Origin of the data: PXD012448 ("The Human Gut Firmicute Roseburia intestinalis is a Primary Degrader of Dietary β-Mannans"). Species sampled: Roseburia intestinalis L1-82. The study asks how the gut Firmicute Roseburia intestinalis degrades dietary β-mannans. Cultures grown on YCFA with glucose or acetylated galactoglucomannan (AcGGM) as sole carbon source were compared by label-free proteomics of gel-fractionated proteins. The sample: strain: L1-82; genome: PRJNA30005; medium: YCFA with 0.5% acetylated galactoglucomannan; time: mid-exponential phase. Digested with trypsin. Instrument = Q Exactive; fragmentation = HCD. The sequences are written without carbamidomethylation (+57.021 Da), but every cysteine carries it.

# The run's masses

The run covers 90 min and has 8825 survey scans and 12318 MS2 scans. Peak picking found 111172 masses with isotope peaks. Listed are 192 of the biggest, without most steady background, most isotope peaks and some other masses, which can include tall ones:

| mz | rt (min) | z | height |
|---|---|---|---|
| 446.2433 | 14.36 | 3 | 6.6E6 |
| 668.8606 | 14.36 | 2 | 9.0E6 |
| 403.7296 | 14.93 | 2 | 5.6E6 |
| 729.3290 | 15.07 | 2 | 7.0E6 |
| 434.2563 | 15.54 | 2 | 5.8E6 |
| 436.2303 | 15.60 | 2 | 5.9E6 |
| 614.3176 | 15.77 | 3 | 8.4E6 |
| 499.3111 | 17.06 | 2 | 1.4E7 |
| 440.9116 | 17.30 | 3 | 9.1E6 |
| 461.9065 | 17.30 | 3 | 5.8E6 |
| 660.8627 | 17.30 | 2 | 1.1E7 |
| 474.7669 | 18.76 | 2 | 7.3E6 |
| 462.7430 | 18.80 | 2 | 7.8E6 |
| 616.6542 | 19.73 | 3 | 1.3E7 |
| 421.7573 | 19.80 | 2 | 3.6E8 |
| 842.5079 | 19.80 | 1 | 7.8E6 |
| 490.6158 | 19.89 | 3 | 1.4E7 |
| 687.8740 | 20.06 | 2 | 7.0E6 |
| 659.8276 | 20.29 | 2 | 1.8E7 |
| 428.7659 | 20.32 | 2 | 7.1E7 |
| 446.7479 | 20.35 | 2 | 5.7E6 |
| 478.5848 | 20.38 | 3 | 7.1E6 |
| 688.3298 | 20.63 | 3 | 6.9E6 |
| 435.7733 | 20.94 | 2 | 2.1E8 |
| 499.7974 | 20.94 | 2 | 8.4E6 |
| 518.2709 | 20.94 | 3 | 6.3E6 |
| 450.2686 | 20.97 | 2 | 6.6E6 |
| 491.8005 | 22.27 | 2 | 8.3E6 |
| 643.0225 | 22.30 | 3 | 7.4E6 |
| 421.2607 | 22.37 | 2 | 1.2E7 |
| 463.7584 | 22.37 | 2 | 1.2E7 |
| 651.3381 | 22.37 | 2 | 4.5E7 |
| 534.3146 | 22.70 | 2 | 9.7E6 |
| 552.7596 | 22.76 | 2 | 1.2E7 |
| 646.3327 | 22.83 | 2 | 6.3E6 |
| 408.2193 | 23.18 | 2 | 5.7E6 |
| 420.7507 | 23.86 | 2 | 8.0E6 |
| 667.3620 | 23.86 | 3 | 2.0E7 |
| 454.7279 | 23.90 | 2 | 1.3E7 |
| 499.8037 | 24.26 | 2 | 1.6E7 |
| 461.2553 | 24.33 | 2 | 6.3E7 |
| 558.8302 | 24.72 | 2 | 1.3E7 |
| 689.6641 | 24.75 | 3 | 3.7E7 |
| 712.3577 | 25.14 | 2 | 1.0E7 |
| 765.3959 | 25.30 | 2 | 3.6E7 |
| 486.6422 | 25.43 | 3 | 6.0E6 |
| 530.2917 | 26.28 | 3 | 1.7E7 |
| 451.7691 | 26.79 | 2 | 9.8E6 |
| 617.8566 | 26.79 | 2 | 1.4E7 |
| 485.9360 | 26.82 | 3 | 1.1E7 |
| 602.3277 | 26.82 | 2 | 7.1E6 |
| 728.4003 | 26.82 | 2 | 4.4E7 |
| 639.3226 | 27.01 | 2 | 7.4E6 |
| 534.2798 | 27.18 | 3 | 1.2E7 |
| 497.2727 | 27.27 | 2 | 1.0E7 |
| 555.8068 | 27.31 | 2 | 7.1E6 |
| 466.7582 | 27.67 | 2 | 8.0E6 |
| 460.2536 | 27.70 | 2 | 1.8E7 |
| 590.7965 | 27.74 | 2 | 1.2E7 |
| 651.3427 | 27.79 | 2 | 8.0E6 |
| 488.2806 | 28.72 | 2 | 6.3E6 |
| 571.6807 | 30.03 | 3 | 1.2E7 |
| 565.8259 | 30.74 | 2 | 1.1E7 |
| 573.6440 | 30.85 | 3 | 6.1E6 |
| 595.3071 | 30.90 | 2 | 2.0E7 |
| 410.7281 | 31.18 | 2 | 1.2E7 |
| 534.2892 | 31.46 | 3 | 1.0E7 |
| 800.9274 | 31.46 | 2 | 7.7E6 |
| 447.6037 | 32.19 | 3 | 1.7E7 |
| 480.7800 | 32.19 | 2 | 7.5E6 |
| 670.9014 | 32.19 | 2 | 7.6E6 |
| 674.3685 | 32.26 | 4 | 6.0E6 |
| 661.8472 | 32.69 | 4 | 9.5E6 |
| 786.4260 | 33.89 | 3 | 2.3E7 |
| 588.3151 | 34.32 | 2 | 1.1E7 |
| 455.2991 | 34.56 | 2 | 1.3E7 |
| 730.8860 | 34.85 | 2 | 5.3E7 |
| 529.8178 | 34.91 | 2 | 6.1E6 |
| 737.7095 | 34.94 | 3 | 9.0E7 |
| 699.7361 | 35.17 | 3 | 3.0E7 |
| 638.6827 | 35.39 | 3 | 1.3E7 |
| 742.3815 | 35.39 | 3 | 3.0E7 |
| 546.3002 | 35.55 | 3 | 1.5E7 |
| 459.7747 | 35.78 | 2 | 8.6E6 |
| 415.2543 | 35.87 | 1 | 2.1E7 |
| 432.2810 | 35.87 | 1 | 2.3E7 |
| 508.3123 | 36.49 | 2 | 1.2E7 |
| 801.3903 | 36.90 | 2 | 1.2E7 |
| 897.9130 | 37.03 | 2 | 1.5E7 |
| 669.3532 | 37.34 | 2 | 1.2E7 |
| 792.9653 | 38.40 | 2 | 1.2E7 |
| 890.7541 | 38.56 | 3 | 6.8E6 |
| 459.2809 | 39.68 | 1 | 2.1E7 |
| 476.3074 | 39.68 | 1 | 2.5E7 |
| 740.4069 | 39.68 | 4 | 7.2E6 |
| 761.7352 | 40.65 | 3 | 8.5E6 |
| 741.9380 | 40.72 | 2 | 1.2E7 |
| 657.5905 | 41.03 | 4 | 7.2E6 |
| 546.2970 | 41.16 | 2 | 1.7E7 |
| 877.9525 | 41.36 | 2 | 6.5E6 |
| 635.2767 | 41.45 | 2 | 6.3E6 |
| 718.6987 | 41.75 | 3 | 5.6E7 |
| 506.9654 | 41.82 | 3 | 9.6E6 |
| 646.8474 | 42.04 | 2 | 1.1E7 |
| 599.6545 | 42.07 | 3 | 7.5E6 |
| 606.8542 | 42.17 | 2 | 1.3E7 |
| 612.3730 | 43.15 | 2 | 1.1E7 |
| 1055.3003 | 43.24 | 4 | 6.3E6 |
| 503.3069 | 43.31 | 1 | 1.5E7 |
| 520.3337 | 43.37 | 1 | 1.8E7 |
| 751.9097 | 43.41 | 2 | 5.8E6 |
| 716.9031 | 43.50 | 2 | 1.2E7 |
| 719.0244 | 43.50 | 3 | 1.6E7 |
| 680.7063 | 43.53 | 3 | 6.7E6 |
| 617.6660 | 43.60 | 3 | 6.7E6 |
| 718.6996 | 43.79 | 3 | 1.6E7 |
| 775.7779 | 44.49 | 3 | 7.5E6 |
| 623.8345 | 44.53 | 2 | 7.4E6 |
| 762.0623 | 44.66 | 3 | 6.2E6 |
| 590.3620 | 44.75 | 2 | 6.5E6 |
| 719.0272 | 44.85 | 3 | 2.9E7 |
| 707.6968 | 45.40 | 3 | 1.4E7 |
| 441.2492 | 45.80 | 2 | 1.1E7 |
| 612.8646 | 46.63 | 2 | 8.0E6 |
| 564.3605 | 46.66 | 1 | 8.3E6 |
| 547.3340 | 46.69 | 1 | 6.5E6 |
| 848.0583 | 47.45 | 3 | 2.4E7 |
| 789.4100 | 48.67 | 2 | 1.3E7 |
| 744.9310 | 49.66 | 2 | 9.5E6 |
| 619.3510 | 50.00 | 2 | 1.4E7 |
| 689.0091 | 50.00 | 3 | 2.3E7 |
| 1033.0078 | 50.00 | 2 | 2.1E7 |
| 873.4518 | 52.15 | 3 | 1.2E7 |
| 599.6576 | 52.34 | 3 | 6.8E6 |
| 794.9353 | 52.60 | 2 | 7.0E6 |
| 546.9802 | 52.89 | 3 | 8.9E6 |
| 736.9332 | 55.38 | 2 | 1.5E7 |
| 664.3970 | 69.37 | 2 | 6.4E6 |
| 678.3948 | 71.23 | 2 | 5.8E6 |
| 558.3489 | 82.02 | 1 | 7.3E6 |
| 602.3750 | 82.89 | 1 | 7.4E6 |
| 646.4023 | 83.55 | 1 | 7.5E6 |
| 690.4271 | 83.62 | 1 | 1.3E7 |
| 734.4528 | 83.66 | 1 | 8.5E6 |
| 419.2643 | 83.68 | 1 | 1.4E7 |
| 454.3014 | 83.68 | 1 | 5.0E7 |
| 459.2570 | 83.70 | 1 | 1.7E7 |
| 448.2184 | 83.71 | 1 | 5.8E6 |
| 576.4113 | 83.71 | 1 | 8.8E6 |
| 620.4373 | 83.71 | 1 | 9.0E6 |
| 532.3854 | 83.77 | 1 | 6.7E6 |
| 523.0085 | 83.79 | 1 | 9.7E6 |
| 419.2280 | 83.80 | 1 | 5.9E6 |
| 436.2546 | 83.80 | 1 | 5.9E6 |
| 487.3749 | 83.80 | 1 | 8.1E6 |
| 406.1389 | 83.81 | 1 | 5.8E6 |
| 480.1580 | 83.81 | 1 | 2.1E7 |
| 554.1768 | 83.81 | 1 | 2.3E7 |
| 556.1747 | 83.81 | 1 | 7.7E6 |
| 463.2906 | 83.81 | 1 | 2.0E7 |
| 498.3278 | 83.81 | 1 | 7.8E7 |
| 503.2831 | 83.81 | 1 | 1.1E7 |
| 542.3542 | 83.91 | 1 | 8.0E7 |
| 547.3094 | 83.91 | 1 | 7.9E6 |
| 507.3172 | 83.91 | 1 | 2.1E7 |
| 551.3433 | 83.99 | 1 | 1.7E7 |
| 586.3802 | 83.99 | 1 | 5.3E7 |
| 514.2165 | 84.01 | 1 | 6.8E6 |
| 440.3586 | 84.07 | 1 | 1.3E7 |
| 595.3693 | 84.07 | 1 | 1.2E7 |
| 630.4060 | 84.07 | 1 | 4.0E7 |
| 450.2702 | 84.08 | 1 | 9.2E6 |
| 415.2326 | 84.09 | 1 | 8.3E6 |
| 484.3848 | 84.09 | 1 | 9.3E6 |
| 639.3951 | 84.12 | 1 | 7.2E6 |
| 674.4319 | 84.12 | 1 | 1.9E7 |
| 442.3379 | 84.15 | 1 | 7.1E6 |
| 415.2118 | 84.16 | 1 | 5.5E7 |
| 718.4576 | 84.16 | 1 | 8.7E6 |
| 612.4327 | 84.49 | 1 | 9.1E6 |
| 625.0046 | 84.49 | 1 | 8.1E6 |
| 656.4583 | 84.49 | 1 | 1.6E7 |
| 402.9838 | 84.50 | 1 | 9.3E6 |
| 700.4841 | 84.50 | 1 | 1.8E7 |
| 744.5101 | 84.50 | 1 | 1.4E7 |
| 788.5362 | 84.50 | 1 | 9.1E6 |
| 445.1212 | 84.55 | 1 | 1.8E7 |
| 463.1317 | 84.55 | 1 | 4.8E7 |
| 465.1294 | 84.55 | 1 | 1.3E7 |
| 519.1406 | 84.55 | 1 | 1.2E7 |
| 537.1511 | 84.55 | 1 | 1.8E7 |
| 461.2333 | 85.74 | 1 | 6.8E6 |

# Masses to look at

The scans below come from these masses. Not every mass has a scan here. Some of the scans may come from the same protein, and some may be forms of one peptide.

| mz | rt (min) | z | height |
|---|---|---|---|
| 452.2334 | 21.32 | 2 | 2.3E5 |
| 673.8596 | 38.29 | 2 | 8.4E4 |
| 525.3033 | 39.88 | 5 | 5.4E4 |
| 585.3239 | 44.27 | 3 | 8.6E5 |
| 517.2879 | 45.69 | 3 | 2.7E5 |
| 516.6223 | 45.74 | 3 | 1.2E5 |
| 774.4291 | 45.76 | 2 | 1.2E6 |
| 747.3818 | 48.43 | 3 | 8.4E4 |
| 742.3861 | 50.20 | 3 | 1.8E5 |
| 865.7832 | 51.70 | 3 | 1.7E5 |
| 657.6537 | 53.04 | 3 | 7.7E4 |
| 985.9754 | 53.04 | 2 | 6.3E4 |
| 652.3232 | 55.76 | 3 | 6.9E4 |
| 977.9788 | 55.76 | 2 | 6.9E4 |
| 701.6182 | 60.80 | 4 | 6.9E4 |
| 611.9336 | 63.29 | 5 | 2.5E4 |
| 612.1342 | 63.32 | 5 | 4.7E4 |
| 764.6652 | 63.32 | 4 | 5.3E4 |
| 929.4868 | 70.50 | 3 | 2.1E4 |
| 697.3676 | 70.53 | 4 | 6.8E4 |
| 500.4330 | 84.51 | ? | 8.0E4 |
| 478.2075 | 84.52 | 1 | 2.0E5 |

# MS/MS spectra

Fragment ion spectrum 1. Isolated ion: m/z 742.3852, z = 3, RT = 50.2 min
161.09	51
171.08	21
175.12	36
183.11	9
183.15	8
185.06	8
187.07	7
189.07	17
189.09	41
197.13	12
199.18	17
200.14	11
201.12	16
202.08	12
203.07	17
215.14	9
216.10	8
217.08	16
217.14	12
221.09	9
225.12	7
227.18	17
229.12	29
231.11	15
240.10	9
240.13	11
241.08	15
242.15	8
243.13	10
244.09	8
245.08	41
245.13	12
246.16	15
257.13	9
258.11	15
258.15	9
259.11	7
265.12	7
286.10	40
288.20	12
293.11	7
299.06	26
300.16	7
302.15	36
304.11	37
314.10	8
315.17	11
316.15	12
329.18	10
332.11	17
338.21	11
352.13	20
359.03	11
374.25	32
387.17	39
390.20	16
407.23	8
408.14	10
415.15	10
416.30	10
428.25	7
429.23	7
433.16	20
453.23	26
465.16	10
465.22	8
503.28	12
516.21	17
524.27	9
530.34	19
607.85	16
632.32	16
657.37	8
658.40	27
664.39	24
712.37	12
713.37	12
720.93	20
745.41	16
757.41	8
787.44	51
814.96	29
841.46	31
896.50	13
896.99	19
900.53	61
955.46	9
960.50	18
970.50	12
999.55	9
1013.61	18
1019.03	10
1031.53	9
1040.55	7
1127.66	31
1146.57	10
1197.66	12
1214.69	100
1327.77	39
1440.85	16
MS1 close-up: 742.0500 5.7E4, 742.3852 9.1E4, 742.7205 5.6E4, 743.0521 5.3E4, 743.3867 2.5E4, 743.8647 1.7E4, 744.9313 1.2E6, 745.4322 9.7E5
Assignments: 175.12 = y1 | 288.20 = y2 | 416.30 = y3 | 530.34 = y4 | 658.40 = y5 | 787.44 = y6 | 900.53 = y7 | 1013.61 = y8 | 1127.66 = y9 | 1214.69 = y10 | 607.85 = y10++ | 1327.77 = y11 | 664.39 = y11++ | 1440.85 = y12 | 720.93 = y12++ | 814.96 = y14++ | 896.50 = y15++ | 189.09 = b2 | 304.11 = b3 | 433.16 = b4 | 200.14 = y3-NH3++ | 1197.66 = y10-NH3 | 171.08 = b2-H2O | 286.10 = b3-H2O | 415.15 = b4-H2O | 161.09 = a2 | 183.11 = int. LS-H2O | 185.06 = int. SD-H2O | 189.07 = int. GM | 199.18 = int. LL-CO | 201.12 = int. LS | 202.08 = int. SN | 203.07 = int. SD | 215.14 = int. LE-CO | 217.08 = int. DE-CO | 217.14 = int. ML-CO | 221.09 = int. YG | 225.12 = int. LE-H2O | 227.18 = int. LL | 240.10 = int. EQ-H2O | 243.13 = int. LE | 245.08 = int. DE | 245.13 = int. ML | 258.11 = int. EQ | 265.12 = int. EY-CO | 293.11 = int. EY | 302.15 = int. GML | 314.10 = int. SDE-H2O | 315.17 = int. LSN | 332.11 = int. SDE | 352.13 = int. YGM | 408.14 = int. DEY | 428.25 = int. LLSN | 465.16 = int. DEYG | 465.22 = int. YGML | 896.99 = y15++ isotope
Match: TSDEYGMLLSNLLEQNKIR picked at isotope +1
Certainty: 0.99
Lower-ranked matches: nothing close

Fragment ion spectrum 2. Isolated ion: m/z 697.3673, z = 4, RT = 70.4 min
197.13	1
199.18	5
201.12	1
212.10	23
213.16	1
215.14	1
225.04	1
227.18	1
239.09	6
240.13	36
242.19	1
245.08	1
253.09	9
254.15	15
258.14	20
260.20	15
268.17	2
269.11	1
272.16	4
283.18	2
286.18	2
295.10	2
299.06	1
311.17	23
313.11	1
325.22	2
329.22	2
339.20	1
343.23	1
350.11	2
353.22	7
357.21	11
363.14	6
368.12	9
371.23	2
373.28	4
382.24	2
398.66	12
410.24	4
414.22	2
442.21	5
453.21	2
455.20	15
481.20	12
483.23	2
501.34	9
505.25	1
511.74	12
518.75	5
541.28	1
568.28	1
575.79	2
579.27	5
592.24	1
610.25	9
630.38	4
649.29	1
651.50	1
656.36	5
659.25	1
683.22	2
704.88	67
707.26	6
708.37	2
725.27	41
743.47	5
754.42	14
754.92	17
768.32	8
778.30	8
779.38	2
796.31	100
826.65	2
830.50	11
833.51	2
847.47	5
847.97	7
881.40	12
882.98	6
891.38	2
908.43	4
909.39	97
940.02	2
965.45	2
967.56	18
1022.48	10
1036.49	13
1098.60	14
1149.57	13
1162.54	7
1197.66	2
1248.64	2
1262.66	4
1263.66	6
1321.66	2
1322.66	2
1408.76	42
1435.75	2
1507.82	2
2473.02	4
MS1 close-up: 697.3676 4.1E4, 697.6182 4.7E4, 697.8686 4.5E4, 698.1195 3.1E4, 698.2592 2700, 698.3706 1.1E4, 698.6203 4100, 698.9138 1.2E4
Assignments: 260.20 = y2 | 373.28 = y3 | 501.34 = y5 | 630.38 = y6 | 743.47 = y7 | 830.50 = y8 | 967.56 = y9 | 1098.60 = y10 | 1197.66 = y11 | 656.36 = y12++ | 1408.76 = y13 | 704.88 = y13++ | 1507.82 = y14 | 754.42 = y14++ | 847.47 = y16++ | 882.98 = y17++ | 253.09 = b2 | 368.12 = b3 | 481.20 = b4 | 610.25 = b5 | 725.27 = b6 | 363.14 = b6++ | 796.31 = b7 | 398.66 = b7++ | 909.39 = b8 | 455.20 = b8++ | 1022.48 = b9 | 511.74 = b9++ | 242.19 = y2-H2O | 350.11 = b3-H2O | 707.26 = b6-H2O | 778.30 = b7-H2O | 891.38 = b8-H2O | 1162.54 = b11-H2O | 453.21 = a4 | 768.32 = a7 | 881.40 = a8 | 197.13 = int. VP | 199.18 = int. II-CO | 201.12 = int. SL | 212.10 = int. PN | 227.18 = int. II | 240.13 = int. ASV-H2O | 245.08 = int. ED | 254.15 = int. IAS-H2O | 258.14 = int. ASV | 268.17 = int. SVV-H2O | 269.11 = int. MH | 272.16 = int. IAS | 286.18 = int. SVV | 311.17 = int. VPN | 357.21 = int. ASVV | 371.23 = int. IASV | 410.24 = int. VVPN | 442.21 = int. PNVM | 579.27 = int. PNVMH | 754.92 = y14++ isotope | 847.97 = y16++ isotope
Match: HDDIEDAIIASVVPNVMHSLEGAIIK
Certainty: 0.99
Lower-ranked matches: nothing close

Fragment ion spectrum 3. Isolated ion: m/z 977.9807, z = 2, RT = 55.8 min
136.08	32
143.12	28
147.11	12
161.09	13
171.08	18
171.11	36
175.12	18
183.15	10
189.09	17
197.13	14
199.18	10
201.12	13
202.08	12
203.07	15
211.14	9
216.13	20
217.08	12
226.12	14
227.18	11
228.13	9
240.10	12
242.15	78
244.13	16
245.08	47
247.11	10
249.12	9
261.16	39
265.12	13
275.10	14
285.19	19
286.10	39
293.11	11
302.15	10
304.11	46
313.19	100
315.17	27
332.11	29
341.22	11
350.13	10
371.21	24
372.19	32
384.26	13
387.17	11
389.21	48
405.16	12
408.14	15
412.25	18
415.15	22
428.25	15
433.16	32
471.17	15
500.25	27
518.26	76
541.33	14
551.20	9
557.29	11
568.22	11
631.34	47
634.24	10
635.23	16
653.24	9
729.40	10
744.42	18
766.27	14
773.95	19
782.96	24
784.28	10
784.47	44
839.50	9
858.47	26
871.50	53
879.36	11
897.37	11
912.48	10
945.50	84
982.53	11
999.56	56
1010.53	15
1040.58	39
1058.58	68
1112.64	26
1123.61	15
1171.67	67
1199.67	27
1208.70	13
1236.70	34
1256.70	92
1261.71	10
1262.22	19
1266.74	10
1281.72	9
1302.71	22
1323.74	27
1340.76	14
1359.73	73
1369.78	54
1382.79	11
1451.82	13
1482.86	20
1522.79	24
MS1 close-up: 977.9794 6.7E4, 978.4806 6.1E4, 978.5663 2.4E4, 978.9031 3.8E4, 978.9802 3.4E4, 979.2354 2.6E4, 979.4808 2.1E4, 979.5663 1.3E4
Assignments: 147.11 = y1 | 261.16 = y2 | 389.21 = y3 | 518.26 = y4 | 631.34 = y5 | 744.42 = y6 | 858.47 = y7 | 945.50 = y8 | 1058.58 = y9 | 1171.67 = y10 | 1302.71 = y11 | 1359.73 = y12 | 1522.79 = y13 | 189.09 = b2 | 304.11 = b3 | 433.16 = b4 | 653.24 = b6 | 784.28 = b7 | 897.37 = b8 | 244.13 = y2-NH3 | 371.21 = y3-H2O | 372.19 = y3-NH3 | 500.25 = y4-H2O | 1040.58 = y9-H2O | 171.08 = b2-H2O | 286.10 = b3-H2O | 415.15 = b4-H2O | 635.23 = b6-H2O | 766.27 = b7-H2O | 879.36 = b8-H2O | 161.09 = a2 | 405.16 = a4 | 199.18 = int. LL-CO | 201.12 = int. LS | 202.08 = int. SN | 203.07 = int. SD | 217.08 = int. DE-CO | 227.18 = int. LL | 228.13 = int. NL | 245.08 = int. DE | 265.12 = int. EY-CO | 275.10 = int. EY-H2O | 293.11 = int. EY | 302.15 = int. GML | 315.17 = int. LSN | 332.11 = int. SDE | 341.22 = int. NLL | 350.13 = int. EYG | 408.14 = int. DEY | 428.25 = int. LLSN | 136.08 = immonium Y
Match: TSDEYGMLLSNLLEQNK
Certainty: 0.99
Lower-ranked matches: nothing close

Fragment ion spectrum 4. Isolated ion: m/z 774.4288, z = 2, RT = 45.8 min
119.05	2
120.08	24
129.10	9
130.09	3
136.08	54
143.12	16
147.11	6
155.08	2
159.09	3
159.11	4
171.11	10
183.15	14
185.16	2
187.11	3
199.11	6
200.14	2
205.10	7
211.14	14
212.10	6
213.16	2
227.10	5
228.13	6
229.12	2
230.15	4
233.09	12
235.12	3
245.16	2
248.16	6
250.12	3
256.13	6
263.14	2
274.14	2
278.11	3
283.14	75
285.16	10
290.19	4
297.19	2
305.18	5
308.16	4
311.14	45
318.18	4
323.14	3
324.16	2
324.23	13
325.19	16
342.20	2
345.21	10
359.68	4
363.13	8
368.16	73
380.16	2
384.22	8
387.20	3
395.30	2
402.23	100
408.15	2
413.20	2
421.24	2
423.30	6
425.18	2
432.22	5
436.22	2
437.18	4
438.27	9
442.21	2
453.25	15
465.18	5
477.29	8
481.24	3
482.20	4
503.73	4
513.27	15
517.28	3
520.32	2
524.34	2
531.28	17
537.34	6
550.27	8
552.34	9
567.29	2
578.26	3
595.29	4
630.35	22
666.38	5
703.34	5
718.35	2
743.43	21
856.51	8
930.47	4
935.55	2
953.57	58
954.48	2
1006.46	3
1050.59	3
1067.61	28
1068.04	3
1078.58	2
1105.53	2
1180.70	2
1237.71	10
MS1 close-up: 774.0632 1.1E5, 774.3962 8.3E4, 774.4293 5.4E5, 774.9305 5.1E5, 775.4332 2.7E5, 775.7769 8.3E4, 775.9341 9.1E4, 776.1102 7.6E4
Assignments: 147.11 = y1 | 248.16 = y2 | 305.18 = y3 | 402.23 = y4 | 531.28 = y5 | 630.35 = y6 | 743.43 = y7 | 856.51 = y8 | 953.57 = y9 | 477.29 = y9++ | 1067.61 = y10 | 1180.70 = y11 | 1237.71 = y12 | 311.14 = b2 | 368.16 = b3 | 481.24 = b4 | 595.29 = b5 | 129.10 = y1-H2O | 130.09 = y1-NH3 | 230.15 = y2-H2O | 384.22 = y4-H2O | 513.27 = y5-H2O | 935.55 = y9-H2O | 1050.59 = y10-NH3 | 578.26 = b5-NH3 | 283.14 = a2 | 453.25 = a4 | 143.12 = int. GI-CO | 155.08 = int. PG | 171.11 = int. GI | 183.15 = int. PI-CO | 185.16 = int. IV-CO | 199.11 = int. EP-CO | 200.14 = int. IN-CO | 205.10 = int. FG | 211.14 = int. PI | 212.10 = int. NP | 213.16 = int. IV | 227.10 = int. EP | 228.13 = int. IN | 229.12 = int. VE | 256.13 = int. PGT | 285.16 = int. GIN | 318.18 = int. FGI | 324.23 = int. PII | 325.19 = int. INP | 342.20 = int. IVE | 423.30 = int. PIIV | 432.22 = int. FGIN | 438.27 = int. INPI | 552.34 = int. PIIVE | 120.08 = immonium F | 136.08 = immonium Y
Match: YFGINPIIVEPGTK
Certainty: 0.99
Lower-ranked matches: nothing close

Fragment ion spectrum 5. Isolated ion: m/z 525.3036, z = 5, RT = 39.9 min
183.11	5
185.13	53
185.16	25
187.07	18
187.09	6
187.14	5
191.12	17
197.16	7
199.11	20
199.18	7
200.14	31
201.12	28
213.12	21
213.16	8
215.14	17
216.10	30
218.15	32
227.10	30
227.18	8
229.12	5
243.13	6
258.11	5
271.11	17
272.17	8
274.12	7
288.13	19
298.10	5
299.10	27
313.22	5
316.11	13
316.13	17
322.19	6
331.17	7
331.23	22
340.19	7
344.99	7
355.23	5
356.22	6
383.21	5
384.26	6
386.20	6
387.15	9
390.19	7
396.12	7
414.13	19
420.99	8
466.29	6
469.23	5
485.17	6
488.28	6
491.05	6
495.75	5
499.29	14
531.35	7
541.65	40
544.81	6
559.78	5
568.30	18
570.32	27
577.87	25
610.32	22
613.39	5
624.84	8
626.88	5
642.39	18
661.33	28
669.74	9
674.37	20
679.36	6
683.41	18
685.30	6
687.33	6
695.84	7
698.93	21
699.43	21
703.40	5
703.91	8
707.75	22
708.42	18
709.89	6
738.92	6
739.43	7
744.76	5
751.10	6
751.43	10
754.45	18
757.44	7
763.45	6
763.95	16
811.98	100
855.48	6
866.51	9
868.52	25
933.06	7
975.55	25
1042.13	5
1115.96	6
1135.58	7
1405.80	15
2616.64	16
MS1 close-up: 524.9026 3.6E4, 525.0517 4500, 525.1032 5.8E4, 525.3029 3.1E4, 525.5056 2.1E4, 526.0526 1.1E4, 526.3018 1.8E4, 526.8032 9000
Assignments: 218.15 = y2 | 331.23 = y3 | 531.35 = y5 | 757.44 = y7 | 577.87 = y10++ | 642.39 = y11++ | 698.93 = y12++ | 466.29 = y12+++ | 763.45 = y13++ | 811.98 = y14++ | 541.65 = y14+++ | 868.52 = y15++ | 707.75 = y19+++ | 185.13 = b2 | 200.14 = y2-H2O | 201.12 = y2-NH3 | 313.22 = y3-H2O | 322.19 = y6-NH3++ | 754.45 = y13-H2O++ | 258.11 = int. DAA | 298.10 = int. EDA-H2O | 316.11 = int. EDA | 340.19 = int. LPE | 356.22 = int. IEI | 384.26 = int. AAKL | 386.20 = int. DAAK | 387.15 = int. EDAA | 469.23 = int. PEIE | 699.43 = y12++ isotope | 763.95 = y13++ isotope
Match: ALWEDAAKLPEIEIRKPESILAK picked at isotope +2
Certainty: 0.99
Lower-ranked matches: nothing close

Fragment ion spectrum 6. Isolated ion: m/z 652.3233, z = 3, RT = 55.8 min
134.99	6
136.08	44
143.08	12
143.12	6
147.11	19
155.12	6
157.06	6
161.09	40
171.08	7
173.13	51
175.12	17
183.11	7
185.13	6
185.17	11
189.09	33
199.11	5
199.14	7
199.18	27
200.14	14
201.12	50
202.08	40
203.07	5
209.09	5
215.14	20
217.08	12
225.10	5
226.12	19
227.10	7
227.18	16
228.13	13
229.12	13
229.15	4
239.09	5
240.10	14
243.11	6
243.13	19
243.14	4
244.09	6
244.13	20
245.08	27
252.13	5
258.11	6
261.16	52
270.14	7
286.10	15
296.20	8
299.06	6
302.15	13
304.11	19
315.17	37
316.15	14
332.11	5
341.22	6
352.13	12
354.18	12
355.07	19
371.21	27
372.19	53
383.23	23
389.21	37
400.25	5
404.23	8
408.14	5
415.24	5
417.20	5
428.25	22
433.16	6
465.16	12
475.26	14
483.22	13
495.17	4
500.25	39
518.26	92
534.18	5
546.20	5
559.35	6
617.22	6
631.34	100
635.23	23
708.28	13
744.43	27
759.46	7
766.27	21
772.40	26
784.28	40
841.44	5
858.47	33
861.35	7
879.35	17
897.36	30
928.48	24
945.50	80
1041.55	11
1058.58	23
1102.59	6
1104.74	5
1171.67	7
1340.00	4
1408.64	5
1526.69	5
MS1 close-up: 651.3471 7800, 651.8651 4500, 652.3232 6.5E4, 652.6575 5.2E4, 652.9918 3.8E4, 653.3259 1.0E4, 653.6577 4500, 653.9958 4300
The same neutral mass as scan 3, at another charge and at about the same time. Shared peaks include that scan's y3, y4, y5, y6, y7, y8, y9 and y10.
Assignments: 147.11 = y1 | 261.16 = y2 | 389.21 = y3 | 518.26 = y4 | 631.34 = y5 | 744.43 = y6 | 858.47 = y7 | 945.50 = y8 | 1058.58 = y9 | 1171.67 = y10 | 189.09 = b2 | 304.11 = b3 | 433.16 = b4 | 784.28 = b7 | 897.36 = b8 | 243.14 = y2-H2O | 244.13 = y2-NH3 | 371.21 = y3-H2O | 372.19 = y3-NH3 | 500.25 = y4-H2O | 841.44 = y7-NH3 | 928.48 = y8-NH3 | 1041.55 = y9-NH3 | 171.08 = b2-H2O | 286.10 = b3-H2O | 635.23 = b6-H2O | 766.27 = b7-H2O | 879.35 = b8-H2O | 161.09 = a2 | 173.13 = int. LS-CO | 183.11 = int. LS-H2O | 199.18 = int. LL-CO | 200.14 = int. NL-CO | 201.12 = int. LS | 202.08 = int. SN | 203.07 = int. SD | 215.14 = int. LE-CO | 217.08 = int. DE-CO | 227.18 = int. LL | 228.13 = int. NL | 240.10 = int. EQ-H2O | 243.11 = int. QN | 243.13 = int. LE | 245.08 = int. DE | 258.11 = int. EQ | 302.15 = int. GML | 315.17 = int. LSN | 332.11 = int. SDE | 341.22 = int. NLL | 352.13 = int. YGM | 408.14 = int. DEY | 415.24 = int. GMLL | 428.25 = int. LLSN | 465.16 = int. DEYG | 495.17 = int. SDEY | 136.08 = immonium Y
Match: TSDEYGMLLSNLLEQNK
Certainty: 0.99
Lower-ranked matches: nothing close

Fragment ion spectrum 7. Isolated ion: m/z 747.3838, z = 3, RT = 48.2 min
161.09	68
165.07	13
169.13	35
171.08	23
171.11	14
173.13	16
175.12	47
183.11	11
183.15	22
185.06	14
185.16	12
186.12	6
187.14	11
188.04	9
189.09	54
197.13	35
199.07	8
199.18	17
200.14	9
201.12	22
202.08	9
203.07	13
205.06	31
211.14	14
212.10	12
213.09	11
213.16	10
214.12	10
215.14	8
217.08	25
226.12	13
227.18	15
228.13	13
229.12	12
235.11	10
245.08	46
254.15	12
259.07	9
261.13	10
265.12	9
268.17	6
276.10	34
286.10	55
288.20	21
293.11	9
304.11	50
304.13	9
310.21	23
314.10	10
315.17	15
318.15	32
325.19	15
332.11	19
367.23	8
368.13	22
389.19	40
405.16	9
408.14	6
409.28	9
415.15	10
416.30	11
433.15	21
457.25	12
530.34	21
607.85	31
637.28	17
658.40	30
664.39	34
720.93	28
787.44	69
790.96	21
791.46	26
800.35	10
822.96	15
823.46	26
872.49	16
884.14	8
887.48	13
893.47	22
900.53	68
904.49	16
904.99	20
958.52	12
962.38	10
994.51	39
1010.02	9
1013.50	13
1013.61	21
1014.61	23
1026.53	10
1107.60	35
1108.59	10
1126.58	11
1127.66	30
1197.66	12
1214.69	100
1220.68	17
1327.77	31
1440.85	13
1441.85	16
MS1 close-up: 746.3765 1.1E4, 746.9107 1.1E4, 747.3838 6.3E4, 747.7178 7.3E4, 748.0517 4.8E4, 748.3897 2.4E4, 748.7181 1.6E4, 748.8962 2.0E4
Compared with scan 6, the neutral mass is about 285.18 Da heavier. The peaks in common include scan 6's b2, b3 and b4.
Assignments: 175.12 = y1 | 288.20 = y2 | 416.30 = y3 | 530.34 = y4 | 658.40 = y5 | 787.44 = y6 | 900.53 = y7 | 1013.61 = y8 | 1127.66 = y9 | 1214.69 = y10 | 607.85 = y10++ | 1327.77 = y11 | 664.39 = y11++ | 1440.85 = y12 | 720.93 = y12++ | 822.96 = y14++ | 904.49 = y15++ | 1026.53 = y17++ | 189.09 = b2 | 304.11 = b3 | 433.15 = b4 | 200.14 = y3-NH3++ | 1197.66 = y10-NH3 | 790.96 = y14-CH4SO++ | 872.49 = y15-CH4SO++ | 171.08 = b2-H2O | 286.10 = b3-H2O | 415.15 = b4-H2O | 161.09 = a2 | 405.16 = a4 | 173.13 = int. LS-CO | 183.11 = int. LS-H2O | 185.06 = int. SD-H2O | 199.18 = int. LL-CO | 201.12 = int. LS | 202.08 = int. SN | 203.07 = int. SD | 205.06 = int. GM[+15.9949] | 217.08 = int. DE-CO | 227.18 = int. LL | 228.13 = int. NL | 245.08 = int. DE | 261.13 = int. M[+15.9949]L | 265.12 = int. EY-CO | 293.11 = int. EY | 314.10 = int. SDE-H2O | 315.17 = int. LSN | 318.15 = int. GM[+15.9949]L | 332.11 = int. SDE | 368.13 = int. YGM[+15.9949] | 408.14 = int. DEY | 791.46 = y14-CH4SO++ isotope | 823.46 = y14++ isotope | 904.99 = y15++ isotope | 1014.61 = y8 isotope | 1441.85 = y12 isotope
Match: TSDEYGM[+15.9949]LLSNLLEQNKIR
Certainty: 0.99
Lower-ranked matches: nothing close

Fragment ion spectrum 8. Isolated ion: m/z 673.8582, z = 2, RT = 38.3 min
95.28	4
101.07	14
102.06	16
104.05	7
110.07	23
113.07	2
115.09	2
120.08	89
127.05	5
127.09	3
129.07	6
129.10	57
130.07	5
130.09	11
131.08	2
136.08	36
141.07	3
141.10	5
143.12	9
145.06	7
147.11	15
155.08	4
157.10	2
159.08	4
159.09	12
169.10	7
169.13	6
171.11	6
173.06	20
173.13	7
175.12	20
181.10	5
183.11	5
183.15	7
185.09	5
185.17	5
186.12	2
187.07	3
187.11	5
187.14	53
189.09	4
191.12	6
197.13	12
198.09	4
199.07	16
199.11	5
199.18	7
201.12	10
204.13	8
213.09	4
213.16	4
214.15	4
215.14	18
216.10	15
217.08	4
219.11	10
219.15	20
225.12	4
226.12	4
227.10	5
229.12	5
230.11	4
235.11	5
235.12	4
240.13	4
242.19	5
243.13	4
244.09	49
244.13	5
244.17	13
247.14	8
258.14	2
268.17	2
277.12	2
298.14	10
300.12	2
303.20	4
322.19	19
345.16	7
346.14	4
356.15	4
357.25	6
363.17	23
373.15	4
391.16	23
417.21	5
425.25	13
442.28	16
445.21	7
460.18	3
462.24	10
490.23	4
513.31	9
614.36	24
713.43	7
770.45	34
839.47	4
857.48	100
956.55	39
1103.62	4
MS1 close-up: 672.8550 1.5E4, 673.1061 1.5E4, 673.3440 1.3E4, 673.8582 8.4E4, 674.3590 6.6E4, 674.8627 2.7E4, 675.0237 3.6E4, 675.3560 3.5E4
Assignments: 175.12 = y1 | 442.28 = y4 | 513.31 = y5 | 614.36 = y6 | 713.43 = y7 | 770.45 = y8 | 857.48 = y9 | 956.55 = y10 | 1103.62 = y11 | 173.06 = b2 | 244.09 = b3 | 391.16 = b4 | 490.23 = b5 | 425.25 = y4-NH3 | 839.47 = y9-H2O | 373.15 = b4-H2O | 145.06 = a2 | 216.10 = a3 | 363.17 = a4 | 462.24 = a5 | 101.07 = int. GA-CO | 127.09 = int. PG-CO | 129.07 = int. GA | 129.10 = int. GV-CO | 141.10 = int. AP-CO | 143.12 = int. GI-CO | 155.08 = int. PG | 157.10 = int. GV | 169.10 = int. AP | 171.11 = int. GI | 173.13 = int. VT-CO | 183.11 = int. VT-H2O | 187.11 = int. VS | 191.12 = int. AF-CO | 201.12 = int. VT | 219.11 = int. AF | 219.15 = int. FV-CO | 226.12 = int. APG | 240.13 = int. GVT-H2O | 244.13 = int. VSG | 247.14 = int. FV | 258.14 = int. GVT | 268.17 = int. PGI | 120.08 = immonium F
Match: N[+0.9840]GAFVSGVTAPGIR
Certainty: 0.99
Lower-ranked matches: nothing close

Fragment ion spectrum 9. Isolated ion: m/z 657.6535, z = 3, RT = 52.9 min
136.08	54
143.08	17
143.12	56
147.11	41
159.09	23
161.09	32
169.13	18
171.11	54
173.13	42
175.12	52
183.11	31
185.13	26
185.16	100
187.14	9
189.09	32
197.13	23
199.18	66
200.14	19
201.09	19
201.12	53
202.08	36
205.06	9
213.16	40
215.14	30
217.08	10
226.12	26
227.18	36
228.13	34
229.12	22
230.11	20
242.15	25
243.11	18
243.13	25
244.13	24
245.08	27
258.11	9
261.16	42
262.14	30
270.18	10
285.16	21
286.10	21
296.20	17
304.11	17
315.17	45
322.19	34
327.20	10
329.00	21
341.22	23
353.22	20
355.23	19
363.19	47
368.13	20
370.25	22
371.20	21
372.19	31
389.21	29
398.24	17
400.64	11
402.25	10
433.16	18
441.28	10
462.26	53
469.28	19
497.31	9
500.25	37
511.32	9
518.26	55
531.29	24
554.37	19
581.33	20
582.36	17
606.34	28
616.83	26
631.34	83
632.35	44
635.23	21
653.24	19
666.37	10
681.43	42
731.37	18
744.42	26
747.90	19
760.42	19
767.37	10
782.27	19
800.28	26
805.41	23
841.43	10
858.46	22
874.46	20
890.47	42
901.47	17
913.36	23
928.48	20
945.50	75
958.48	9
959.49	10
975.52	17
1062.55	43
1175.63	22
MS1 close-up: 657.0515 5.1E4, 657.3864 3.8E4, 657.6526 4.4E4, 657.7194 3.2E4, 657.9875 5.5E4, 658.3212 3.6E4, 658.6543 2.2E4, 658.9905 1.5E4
Relative to scan 6, the neutral mass is about 15.99 Da heavier. Recurring here: that scan's y1, y2, y3, y4, y5, y6, y7 and y8. Shifted by that mass: scan 6's b7 to 800.28, b8 to 913.36.
Assignments: 147.11 = y1 | 261.16 = y2 | 389.21 = y3 | 518.26 = y4 | 631.34 = y5 | 744.42 = y6 | 858.46 = y7 | 945.50 = y8 | 189.09 = b2 | 304.11 = b3 | 433.16 = b4 | 653.24 = b6 | 800.28 = b7 | 913.36 = b8 | 244.13 = y2-NH3 | 371.20 = y3-H2O | 372.19 = y3-NH3 | 500.25 = y4-H2O | 841.43 = y7-NH3 | 928.48 = y8-NH3 | 286.10 = b3-H2O | 635.23 = b6-H2O | 782.27 = b7-H2O | 161.09 = a2 | 315.17 = int. LSN | 341.22 = int. NLL | 368.13 = int. YGM[+15.9949] | 136.08 = immonium Y
Match: TSDEYGM[+15.9949]LLSNLLEQNK
Certainty: 0.99
Lower-ranked matches: nothing close
Probably co-isolated: VLGGLGIAILSTNQGIVTDK [z=3] - 213.16 = b2 | 262.14 = y2 | 270.18 = b3 | 327.20 = b4 | 363.19 = y3 | 462.26 = y4 | 497.31 = b6 | 681.43 = b8 | 760.42 = y7 | 874.46 = y8 | 1062.55 = y10 | 1175.63 = y11

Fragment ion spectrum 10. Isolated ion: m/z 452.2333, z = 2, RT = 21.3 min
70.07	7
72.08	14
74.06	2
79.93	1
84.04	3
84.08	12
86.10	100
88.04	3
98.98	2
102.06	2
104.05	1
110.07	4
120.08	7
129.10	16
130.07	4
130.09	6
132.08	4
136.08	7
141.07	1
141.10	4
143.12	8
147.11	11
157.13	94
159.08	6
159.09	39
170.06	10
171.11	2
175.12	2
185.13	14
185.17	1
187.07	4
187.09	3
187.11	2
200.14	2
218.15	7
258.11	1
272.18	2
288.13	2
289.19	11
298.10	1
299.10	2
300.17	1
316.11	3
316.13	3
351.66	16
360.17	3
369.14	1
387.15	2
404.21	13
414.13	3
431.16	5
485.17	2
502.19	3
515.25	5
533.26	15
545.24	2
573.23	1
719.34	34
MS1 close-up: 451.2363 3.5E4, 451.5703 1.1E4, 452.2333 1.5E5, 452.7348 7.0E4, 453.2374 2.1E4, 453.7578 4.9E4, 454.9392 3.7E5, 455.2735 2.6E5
Assignments: 147.11 = y1 | 218.15 = y2 | 289.19 = y3 | 404.21 = y4 | 533.26 = y5 | 719.34 = y6 | 360.17 = y6++ | 185.13 = b2 | 129.10 = y1-H2O | 130.09 = y1-NH3 | 200.14 = y2-H2O | 515.25 = y5-H2O | 351.66 = y6-NH3++ | 157.13 = a2 | 159.08 = int. DA-CO | 187.07 = int. DA | 258.11 = int. DAA | 272.18 = int. LW-CO | 288.13 = int. WE-CO | 298.10 = int. EDA-H2O | 300.17 = int. LW | 316.11 = int. EDA | 316.13 = int. WE | 387.15 = int. EDAA | 431.16 = int. WED | 502.19 = int. WEDA | 84.04 = immonium E-H2O | 84.08 = immonium K-NH3 | 86.10 = immonium L/I | 88.04 = immonium D | 102.06 = immonium E | 159.09 = immonium W
Match: ALWEDAAK
Certainty: 0.99
Lower-ranked matches: nothing close

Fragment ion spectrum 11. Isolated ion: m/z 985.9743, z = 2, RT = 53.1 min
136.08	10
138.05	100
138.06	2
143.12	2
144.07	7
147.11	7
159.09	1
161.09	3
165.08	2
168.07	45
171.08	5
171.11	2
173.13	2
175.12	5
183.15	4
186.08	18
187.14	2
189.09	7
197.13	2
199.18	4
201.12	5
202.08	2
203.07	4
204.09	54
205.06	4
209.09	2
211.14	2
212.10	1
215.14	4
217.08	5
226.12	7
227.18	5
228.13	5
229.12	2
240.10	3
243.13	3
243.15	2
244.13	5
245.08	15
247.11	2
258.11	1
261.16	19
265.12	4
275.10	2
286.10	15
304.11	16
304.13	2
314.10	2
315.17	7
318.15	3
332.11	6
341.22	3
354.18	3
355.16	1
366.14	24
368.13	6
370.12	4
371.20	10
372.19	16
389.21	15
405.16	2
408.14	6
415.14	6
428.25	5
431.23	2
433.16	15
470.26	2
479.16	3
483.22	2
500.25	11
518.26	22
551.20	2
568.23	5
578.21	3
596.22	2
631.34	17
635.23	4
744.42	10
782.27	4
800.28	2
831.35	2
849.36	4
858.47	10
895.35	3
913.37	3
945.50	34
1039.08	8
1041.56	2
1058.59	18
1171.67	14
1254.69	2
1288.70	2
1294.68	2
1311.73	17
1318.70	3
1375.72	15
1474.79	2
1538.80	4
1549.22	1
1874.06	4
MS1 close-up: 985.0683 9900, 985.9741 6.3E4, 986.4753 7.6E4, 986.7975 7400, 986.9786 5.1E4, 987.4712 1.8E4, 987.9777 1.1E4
The same neutral mass as scan 9, in a different charge state and at about the same time. The peaks in common include that scan's y1, y2, y3, y4, y5, y6, y7 and y8.
Assignments: 147.11 = y1 | 261.16 = y2 | 389.21 = y3 | 518.26 = y4 | 631.34 = y5 | 744.42 = y6 | 858.47 = y7 | 945.50 = y8 | 1058.59 = y9 | 1171.67 = y10 | 1318.70 = y11 | 1375.72 = y12 | 1538.80 = y13 | 189.09 = b2 | 304.11 = b3 | 433.16 = b4 | 596.22 = b5 | 800.28 = b7 | 913.37 = b8 | 243.15 = y2-H2O | 244.13 = y2-NH3 | 371.20 = y3-H2O | 372.19 = y3-NH3 | 500.25 = y4-H2O | 1041.56 = y9-NH3 | 1311.73 = y12-CH4SO | 1474.79 = y13-CH4SO | 171.08 = b2-H2O | 286.10 = b3-H2O | 415.14 = b4-H2O | 578.21 = b5-H2O | 635.23 = b6-H2O | 782.27 = b7-H2O | 849.36 = b8-CH4SO | 895.35 = b8-H2O | 161.09 = a2 | 405.16 = a4 | 568.23 = a5 | 173.13 = int. LS-CO | 199.18 = int. LL-CO | 201.12 = int. LS | 202.08 = int. SN | 203.07 = int. SD | 205.06 = int. GM[+15.9949] | 215.14 = int. LE-CO | 217.08 = int. DE-CO | 227.18 = int. LL | 228.13 = int. NL | 240.10 = int. EQ-H2O | 243.13 = int. LE | 245.08 = int. DE | 258.11 = int. EQ | 314.10 = int. SDE-H2O | 315.17 = int. LSN | 318.15 = int. GM[+15.9949]L | 332.11 = int. SDE | 341.22 = int. NLL | 368.13 = int. YGM[+15.9949] | 408.14 = int. DEY | 428.25 = int. LLSN | 431.23 = int. GM[+15.9949]LL | 470.26 = int. NLLE | 136.08 = immonium Y
Match: TSDEYGM[+15.9949]LLSNLLEQNK
Certainty: 0.99
Lower-ranked matches: nothing close

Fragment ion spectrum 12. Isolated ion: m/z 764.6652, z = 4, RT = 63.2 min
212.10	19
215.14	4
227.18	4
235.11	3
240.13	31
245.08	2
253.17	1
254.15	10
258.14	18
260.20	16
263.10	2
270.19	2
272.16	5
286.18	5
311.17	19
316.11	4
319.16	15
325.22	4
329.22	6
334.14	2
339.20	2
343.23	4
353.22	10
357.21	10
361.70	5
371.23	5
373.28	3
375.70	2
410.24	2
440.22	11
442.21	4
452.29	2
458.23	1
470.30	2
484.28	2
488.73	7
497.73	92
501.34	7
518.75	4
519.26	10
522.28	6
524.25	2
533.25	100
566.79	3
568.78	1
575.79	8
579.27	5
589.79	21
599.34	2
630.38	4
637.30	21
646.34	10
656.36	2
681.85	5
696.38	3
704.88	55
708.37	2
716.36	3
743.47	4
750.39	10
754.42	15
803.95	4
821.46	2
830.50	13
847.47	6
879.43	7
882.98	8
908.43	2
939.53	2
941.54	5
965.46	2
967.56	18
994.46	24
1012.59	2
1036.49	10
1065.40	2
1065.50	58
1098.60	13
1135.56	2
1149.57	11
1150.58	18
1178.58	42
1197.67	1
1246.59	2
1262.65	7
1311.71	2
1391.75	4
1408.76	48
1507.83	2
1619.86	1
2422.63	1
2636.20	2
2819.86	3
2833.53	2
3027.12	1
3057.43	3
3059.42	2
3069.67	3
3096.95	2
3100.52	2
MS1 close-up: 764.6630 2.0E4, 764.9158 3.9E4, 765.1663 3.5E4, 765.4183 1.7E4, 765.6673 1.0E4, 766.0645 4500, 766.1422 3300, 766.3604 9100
Relative to scan 2, this peptide measures about 269.19 Da heavier. Recurring here: scan 2's y11, y12++, y13, y13++, y14, y14++, y16++ and y17++. Shifted by that mass: that scan's b2 to 522.28 (b4 here), b3 to 637.30 (b5 here), b4 to 750.39 (b6 here), b5 to 879.43 (b7 here), b6 to 994.46 (b8 here).
Assignments: 260.20 = y2 | 373.28 = y3 | 501.34 = y5 | 630.38 = y6 | 743.47 = y7 | 830.50 = y8 | 967.56 = y9 | 484.28 = y9++ | 1098.60 = y10 | 1197.67 = y11 | 599.34 = y11++ | 1311.71 = y12 | 656.36 = y12++ | 1408.76 = y13 | 704.88 = y13++ | 1507.83 = y14 | 754.42 = y14++ | 803.95 = y15++ | 847.47 = y16++ | 882.98 = y17++ | 939.53 = y18++ | 270.19 = b2 | 522.28 = b4 | 637.30 = b5 | 319.16 = b5++ | 750.39 = b6 | 375.70 = b6++ | 879.43 = b7 | 440.22 = b7++ | 994.46 = b8 | 497.73 = b8++ | 1065.50 = b9 | 533.25 = b9++ | 1178.58 = b10 | 589.79 = b10++ | 646.34 = b11++ | 681.85 = b12++ | 1391.75 = y13-NH3 | 253.17 = b2-NH3 | 488.73 = b8-H2O++ | 524.25 = b9-H2O++ | 716.36 = b13-H2O++ | 1150.58 = a10 | 212.10 = int. PN | 227.18 = int. II | 240.13 = int. ASV-H2O | 245.08 = int. ED | 254.15 = int. IAS-H2O | 258.14 = int. ASV | 272.16 = int. IAS | 286.18 = int. SVV | 311.17 = int. VPN | 316.11 = int. EDA | 357.21 = int. ASVV | 371.23 = int. IASV | 410.24 = int. VVPN | 442.21 = int. PNVM | 579.27 = int. PNVMH
Match: IRHDDIEDAIIASVVPNVMHSLEGAIIK
Certainty: 0.99
Lower-ranked matches: nothing close

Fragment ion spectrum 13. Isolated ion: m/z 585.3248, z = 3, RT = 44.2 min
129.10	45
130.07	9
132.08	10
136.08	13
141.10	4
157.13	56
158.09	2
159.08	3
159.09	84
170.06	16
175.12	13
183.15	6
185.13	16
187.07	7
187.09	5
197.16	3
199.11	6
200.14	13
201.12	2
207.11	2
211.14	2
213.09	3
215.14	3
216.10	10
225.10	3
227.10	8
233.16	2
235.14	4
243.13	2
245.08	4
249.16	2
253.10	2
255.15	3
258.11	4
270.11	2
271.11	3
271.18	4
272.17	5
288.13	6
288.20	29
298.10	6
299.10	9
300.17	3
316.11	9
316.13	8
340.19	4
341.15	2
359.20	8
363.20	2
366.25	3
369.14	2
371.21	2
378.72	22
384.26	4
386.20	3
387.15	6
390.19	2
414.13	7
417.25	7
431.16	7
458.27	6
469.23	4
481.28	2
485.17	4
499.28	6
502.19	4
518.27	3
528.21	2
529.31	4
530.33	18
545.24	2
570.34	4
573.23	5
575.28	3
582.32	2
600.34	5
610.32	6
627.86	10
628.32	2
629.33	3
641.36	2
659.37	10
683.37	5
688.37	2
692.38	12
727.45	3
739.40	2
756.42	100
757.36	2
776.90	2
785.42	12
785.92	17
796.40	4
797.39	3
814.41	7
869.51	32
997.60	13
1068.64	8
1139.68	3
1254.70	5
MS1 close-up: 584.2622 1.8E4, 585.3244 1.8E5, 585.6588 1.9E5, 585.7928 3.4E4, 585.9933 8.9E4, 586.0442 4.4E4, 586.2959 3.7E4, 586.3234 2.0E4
Relative to scan 10, this peptide measures about 850.50 Da heavier. The peaks in common include that scan's b2. Shifted by that mass, divided by the ion's charge: that scan's y1 to 997.60 (y8 here), y2 to 1068.64 (y9 here), y3 to 1139.68 (y10 here), y4 to 1254.70 (y11 here), y6++ to 785.42 (y13++ here).
Assignments: 175.12 = y1 | 288.20 = y2 | 417.25 = y3 | 530.33 = y4 | 659.37 = y5 | 756.42 = y6 | 378.72 = y6++ | 869.51 = y7 | 997.60 = y8 | 1068.64 = y9 | 1139.68 = y10 | 570.34 = y10++ | 1254.70 = y11 | 627.86 = y11++ | 692.38 = y12++ | 785.42 = y13++ | 185.13 = b2 | 371.21 = b3 | 757.36 = b7 | 158.09 = y1-NH3 | 271.18 = y2-NH3 | 641.36 = y5-H2O | 739.40 = y6-NH3 | 683.37 = y12-H2O++ | 776.90 = y13-NH3++ | 157.13 = a2 | 159.08 = int. DA-CO | 183.15 = int. LP-CO | 187.07 = int. DA | 199.11 = int. PE-CO | 200.14 = int. AK | 211.14 = int. LP | 215.14 = int. EI-CO | 227.10 = int. PE | 243.13 = int. EI | 245.08 = int. ED | 258.11 = int. DAA | 288.13 = int. WE-CO | 298.10 = int. EDA-H2O | 300.17 = int. LW | 316.11 = int. EDA | 316.13 = int. WE | 340.19 = int. LPE | 384.26 = int. AAKL | 386.20 = int. DAAK | 387.15 = int. EDAA | 431.16 = int. WED | 469.23 = int. PEIE | 502.19 = int. WEDA | 582.32 = int. PEIEI | 159.09 = immonium W | 785.92 = y13++ isotope
Match: ALWEDAAKLPEIEIR
Certainty: 0.99
Lower-ranked matches: nothing close

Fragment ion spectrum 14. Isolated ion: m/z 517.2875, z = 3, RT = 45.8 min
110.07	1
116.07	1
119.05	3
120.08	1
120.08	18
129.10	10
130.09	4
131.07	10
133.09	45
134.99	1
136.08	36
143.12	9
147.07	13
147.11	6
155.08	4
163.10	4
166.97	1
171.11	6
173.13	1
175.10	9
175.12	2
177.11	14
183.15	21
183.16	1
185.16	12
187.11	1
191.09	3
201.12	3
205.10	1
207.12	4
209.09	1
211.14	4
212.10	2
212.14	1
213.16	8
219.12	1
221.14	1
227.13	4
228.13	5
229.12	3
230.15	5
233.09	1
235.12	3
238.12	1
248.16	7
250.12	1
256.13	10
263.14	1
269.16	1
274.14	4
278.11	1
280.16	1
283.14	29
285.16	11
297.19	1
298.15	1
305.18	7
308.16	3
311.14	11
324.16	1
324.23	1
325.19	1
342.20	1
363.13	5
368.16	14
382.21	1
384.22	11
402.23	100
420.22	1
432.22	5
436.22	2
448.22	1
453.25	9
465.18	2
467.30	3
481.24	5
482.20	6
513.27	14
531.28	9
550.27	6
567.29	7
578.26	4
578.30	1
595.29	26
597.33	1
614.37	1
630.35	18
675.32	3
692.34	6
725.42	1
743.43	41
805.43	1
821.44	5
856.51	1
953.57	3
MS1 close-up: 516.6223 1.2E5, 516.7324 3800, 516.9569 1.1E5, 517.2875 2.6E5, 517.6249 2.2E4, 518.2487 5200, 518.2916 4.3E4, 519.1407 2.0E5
Assignments: 147.11 = y1 | 248.16 = y2 | 305.18 = y3 | 402.23 = y4 | 531.28 = y5 | 630.35 = y6 | 743.43 = y7 | 856.51 = y8 | 953.57 = y9 | 311.14 = b2 | 368.16 = b3 | 481.24 = b4 | 595.29 = b5 | 692.34 = b6 | 805.43 = b7 | 129.10 = y1-H2O | 130.09 = y1-NH3 | 230.15 = y2-H2O | 116.07 = y2-NH3++ | 384.22 = y4-H2O | 513.27 = y5-H2O | 725.42 = y7-H2O | 578.26 = b5-NH3 | 675.32 = b6-NH3 | 283.14 = a2 | 453.25 = a4 | 567.29 = a5 | 143.12 = int. GI-CO | 155.08 = int. PG | 171.11 = int. GI | 183.15 = int. PI-CO | 185.16 = int. IV-CO | 201.12 = int. VE-CO | 205.10 = int. FG | 211.14 = int. PI | 212.10 = int. NP | 213.16 = int. IV | 228.13 = int. IN | 229.12 = int. VE | 238.12 = int. PGT-H2O | 256.13 = int. PGT | 285.16 = int. GIN | 324.23 = int. PII | 325.19 = int. INP | 342.20 = int. IVE | 382.21 = int. GINP | 432.22 = int. FGIN | 120.08 = immonium F | 136.08 = immonium Y
Match: YFGINPIIVEPGTK picked at isotope +2
Certainty: 0.99
Lower-ranked matches: nothing close

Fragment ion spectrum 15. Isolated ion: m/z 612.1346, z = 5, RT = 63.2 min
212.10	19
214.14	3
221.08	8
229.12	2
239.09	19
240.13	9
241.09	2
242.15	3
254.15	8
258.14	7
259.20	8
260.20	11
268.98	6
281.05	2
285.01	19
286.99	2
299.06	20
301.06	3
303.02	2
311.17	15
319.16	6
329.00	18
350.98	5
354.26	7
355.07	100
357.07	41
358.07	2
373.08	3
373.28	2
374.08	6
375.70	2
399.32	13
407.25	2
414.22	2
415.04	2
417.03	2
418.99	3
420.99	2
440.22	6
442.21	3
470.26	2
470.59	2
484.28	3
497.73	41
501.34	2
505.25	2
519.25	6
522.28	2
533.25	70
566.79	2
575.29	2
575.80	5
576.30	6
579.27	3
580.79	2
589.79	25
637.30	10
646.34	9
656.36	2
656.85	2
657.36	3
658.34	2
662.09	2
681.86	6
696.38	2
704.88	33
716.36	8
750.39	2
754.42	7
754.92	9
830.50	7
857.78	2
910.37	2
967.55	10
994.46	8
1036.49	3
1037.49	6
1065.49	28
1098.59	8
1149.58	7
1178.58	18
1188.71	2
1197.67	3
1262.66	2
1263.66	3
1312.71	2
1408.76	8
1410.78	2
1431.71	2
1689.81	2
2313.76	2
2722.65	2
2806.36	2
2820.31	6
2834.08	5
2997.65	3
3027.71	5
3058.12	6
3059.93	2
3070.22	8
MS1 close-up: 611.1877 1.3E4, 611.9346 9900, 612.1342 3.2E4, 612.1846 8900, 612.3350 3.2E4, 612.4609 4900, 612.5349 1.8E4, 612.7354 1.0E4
Assignments: 260.20 = y2 | 373.28 = y3 | 501.34 = y5 | 830.50 = y8 | 967.55 = y9 | 484.28 = y9++ | 1098.59 = y10 | 1197.67 = y11 | 656.36 = y12++ | 1408.76 = y13 | 704.88 = y13++ | 470.26 = y13+++ | 754.42 = y14++ | 407.25 = b3 | 522.28 = b4 | 637.30 = b5 | 319.16 = b5++ | 750.39 = b6 | 375.70 = b6++ | 440.22 = b7++ | 994.46 = b8 | 497.73 = b8++ | 1065.49 = b9 | 533.25 = b9++ | 1178.58 = b10 | 589.79 = b10++ | 646.34 = b11++ | 681.86 = b12++ | 505.25 = b4-NH3 | 580.79 = b10-H2O++ | 1431.71 = b13-H2O | 716.36 = b13-H2O++ | 1037.49 = a9 | 212.10 = int. PN | 229.12 = int. DI | 240.13 = int. ASV-H2O | 242.15 = int. GAI | 258.14 = int. ASV | 311.17 = int. VPN | 442.21 = int. PNVM | 579.27 = int. PNVMH | 470.59 = y13+++ isotope | 754.92 = y14++ isotope
Match: IRHDDIEDAIIASVVPNVMHSLEGAIIK picked at isotope +1
Certainty: 0.99
Lower-ranked matches: nothing close

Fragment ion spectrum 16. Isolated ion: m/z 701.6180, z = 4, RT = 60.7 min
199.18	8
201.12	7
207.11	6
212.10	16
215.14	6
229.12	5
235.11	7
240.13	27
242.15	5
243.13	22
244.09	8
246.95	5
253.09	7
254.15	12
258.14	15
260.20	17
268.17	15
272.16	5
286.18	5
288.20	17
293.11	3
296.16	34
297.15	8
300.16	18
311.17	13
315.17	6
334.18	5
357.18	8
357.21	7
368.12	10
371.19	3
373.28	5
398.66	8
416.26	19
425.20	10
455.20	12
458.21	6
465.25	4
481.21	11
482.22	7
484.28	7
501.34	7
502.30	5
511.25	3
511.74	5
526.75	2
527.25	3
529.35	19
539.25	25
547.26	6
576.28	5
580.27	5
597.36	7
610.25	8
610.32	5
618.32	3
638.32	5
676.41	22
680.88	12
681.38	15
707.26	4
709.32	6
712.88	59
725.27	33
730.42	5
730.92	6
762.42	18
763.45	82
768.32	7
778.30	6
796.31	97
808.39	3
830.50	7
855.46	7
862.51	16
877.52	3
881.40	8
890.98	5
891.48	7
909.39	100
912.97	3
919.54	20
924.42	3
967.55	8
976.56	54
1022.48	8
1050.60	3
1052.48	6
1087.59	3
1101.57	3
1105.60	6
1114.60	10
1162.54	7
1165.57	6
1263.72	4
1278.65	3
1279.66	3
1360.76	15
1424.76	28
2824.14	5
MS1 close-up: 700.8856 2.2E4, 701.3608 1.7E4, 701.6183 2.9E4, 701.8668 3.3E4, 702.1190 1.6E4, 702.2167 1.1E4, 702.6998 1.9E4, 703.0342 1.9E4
Assignments: 260.20 = y2 | 373.28 = y3 | 501.34 = y5 | 830.50 = y8 | 967.55 = y9 | 484.28 = y9++ | 1114.60 = y10 | 1424.76 = y13 | 712.88 = y13++ | 762.42 = y14++ | 855.46 = y16++ | 890.98 = y17++ | 253.09 = b2 | 368.12 = b3 | 481.21 = b4 | 610.25 = b5 | 725.27 = b6 | 796.31 = b7 | 398.66 = b7++ | 909.39 = b8 | 455.20 = b8++ | 1022.48 = b9 | 511.74 = b9++ | 547.26 = b10++ | 1050.60 = y10-CH4SO | 1360.76 = y13-CH4SO | 680.88 = y13-CH4SO++ | 730.42 = y14-CH4SO++ | 707.26 = b6-H2O | 778.30 = b7-H2O | 1162.54 = b11-H2O | 768.32 = a7 | 881.40 = a8 | 240.13 = int. ASV-H2O | 242.15 = int. GAI | 254.15 = int. IAS-H2O | 258.14 = int. ASV | 268.17 = int. SVV-H2O | 272.16 = int. IAS | 286.18 = int. SVV | 300.16 = int. DAI | 311.17 = int. VPN | 357.21 = int. ASVV | 371.19 = int. LEGA | 458.21 = int. PNVM[+15.9949] | 681.38 = y13-CH4SO++ isotope | 730.92 = y14-CH4SO++ isotope | 891.48 = y17++ isotope
Match: HDDIEDAIIASVVPNVM[+15.9949]HSLEGAIIK picked at isotope +1
Certainty: 0.99
Lower-ranked matches: nothing close

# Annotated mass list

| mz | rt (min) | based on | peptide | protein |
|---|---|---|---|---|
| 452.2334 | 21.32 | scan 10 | ALWEDAAK | coaX |
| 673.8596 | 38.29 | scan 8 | N[+0.9840]GAFVSGVTAPGIR | coaX |
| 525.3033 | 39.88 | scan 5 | ALWEDAAKLPEIEIRKPESILAK picked at isotope +2 | coaX |
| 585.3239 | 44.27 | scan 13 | ALWEDAAKLPEIEIR | coaX |
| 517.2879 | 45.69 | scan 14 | YFGINPIIVEPGTK picked at isotope +2 | coaX |
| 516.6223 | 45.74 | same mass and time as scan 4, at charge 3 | YFGINPIIVEPGTK | coaX |
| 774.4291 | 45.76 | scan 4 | YFGINPIIVEPGTK | coaX |
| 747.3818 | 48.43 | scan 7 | TSDEYGM[+15.9949]LLSNLLEQNKIR | coaX |
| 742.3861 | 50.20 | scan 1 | TSDEYGMLLSNLLEQNKIR picked at isotope +1 | coaX |
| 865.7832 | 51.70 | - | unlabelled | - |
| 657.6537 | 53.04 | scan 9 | TSDEYGM[+15.9949]LLSNLLEQNK | coaX |
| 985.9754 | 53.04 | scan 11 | TSDEYGM[+15.9949]LLSNLLEQNK | coaX |
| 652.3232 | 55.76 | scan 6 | TSDEYGMLLSNLLEQNK | coaX |
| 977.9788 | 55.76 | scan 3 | TSDEYGMLLSNLLEQNK | coaX |
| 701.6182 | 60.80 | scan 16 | HDDIEDAIIASVVPNVM[+15.9949]HSLEGAIIK picked at isotope +1 | coaX |
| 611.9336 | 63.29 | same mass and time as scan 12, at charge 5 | IRHDDIEDAIIASVVPNVMHSLEGAIIK | coaX |
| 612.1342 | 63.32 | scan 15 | IRHDDIEDAIIASVVPNVMHSLEGAIIK picked at isotope +1 | coaX |
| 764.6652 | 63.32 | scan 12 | IRHDDIEDAIIASVVPNVMHSLEGAIIK | coaX |
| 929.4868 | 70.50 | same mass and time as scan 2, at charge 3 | HDDIEDAIIASVVPNVMHSLEGAIIK | coaX |
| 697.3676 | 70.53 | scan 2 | HDDIEDAIIASVVPNVMHSLEGAIIK | coaX |
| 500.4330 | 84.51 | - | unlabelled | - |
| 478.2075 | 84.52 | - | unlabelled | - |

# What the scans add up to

- Scans 1, 2, 3, 4, 5, 6, 7, 8, 9, 10, 11, 12, 13, 14, 15 and 16: 9 peptides of Type III pantothenate kinase (coaX, C7G5P8). These scans cover residues 35-93, 142-155 and 160-182 of its 263 residues.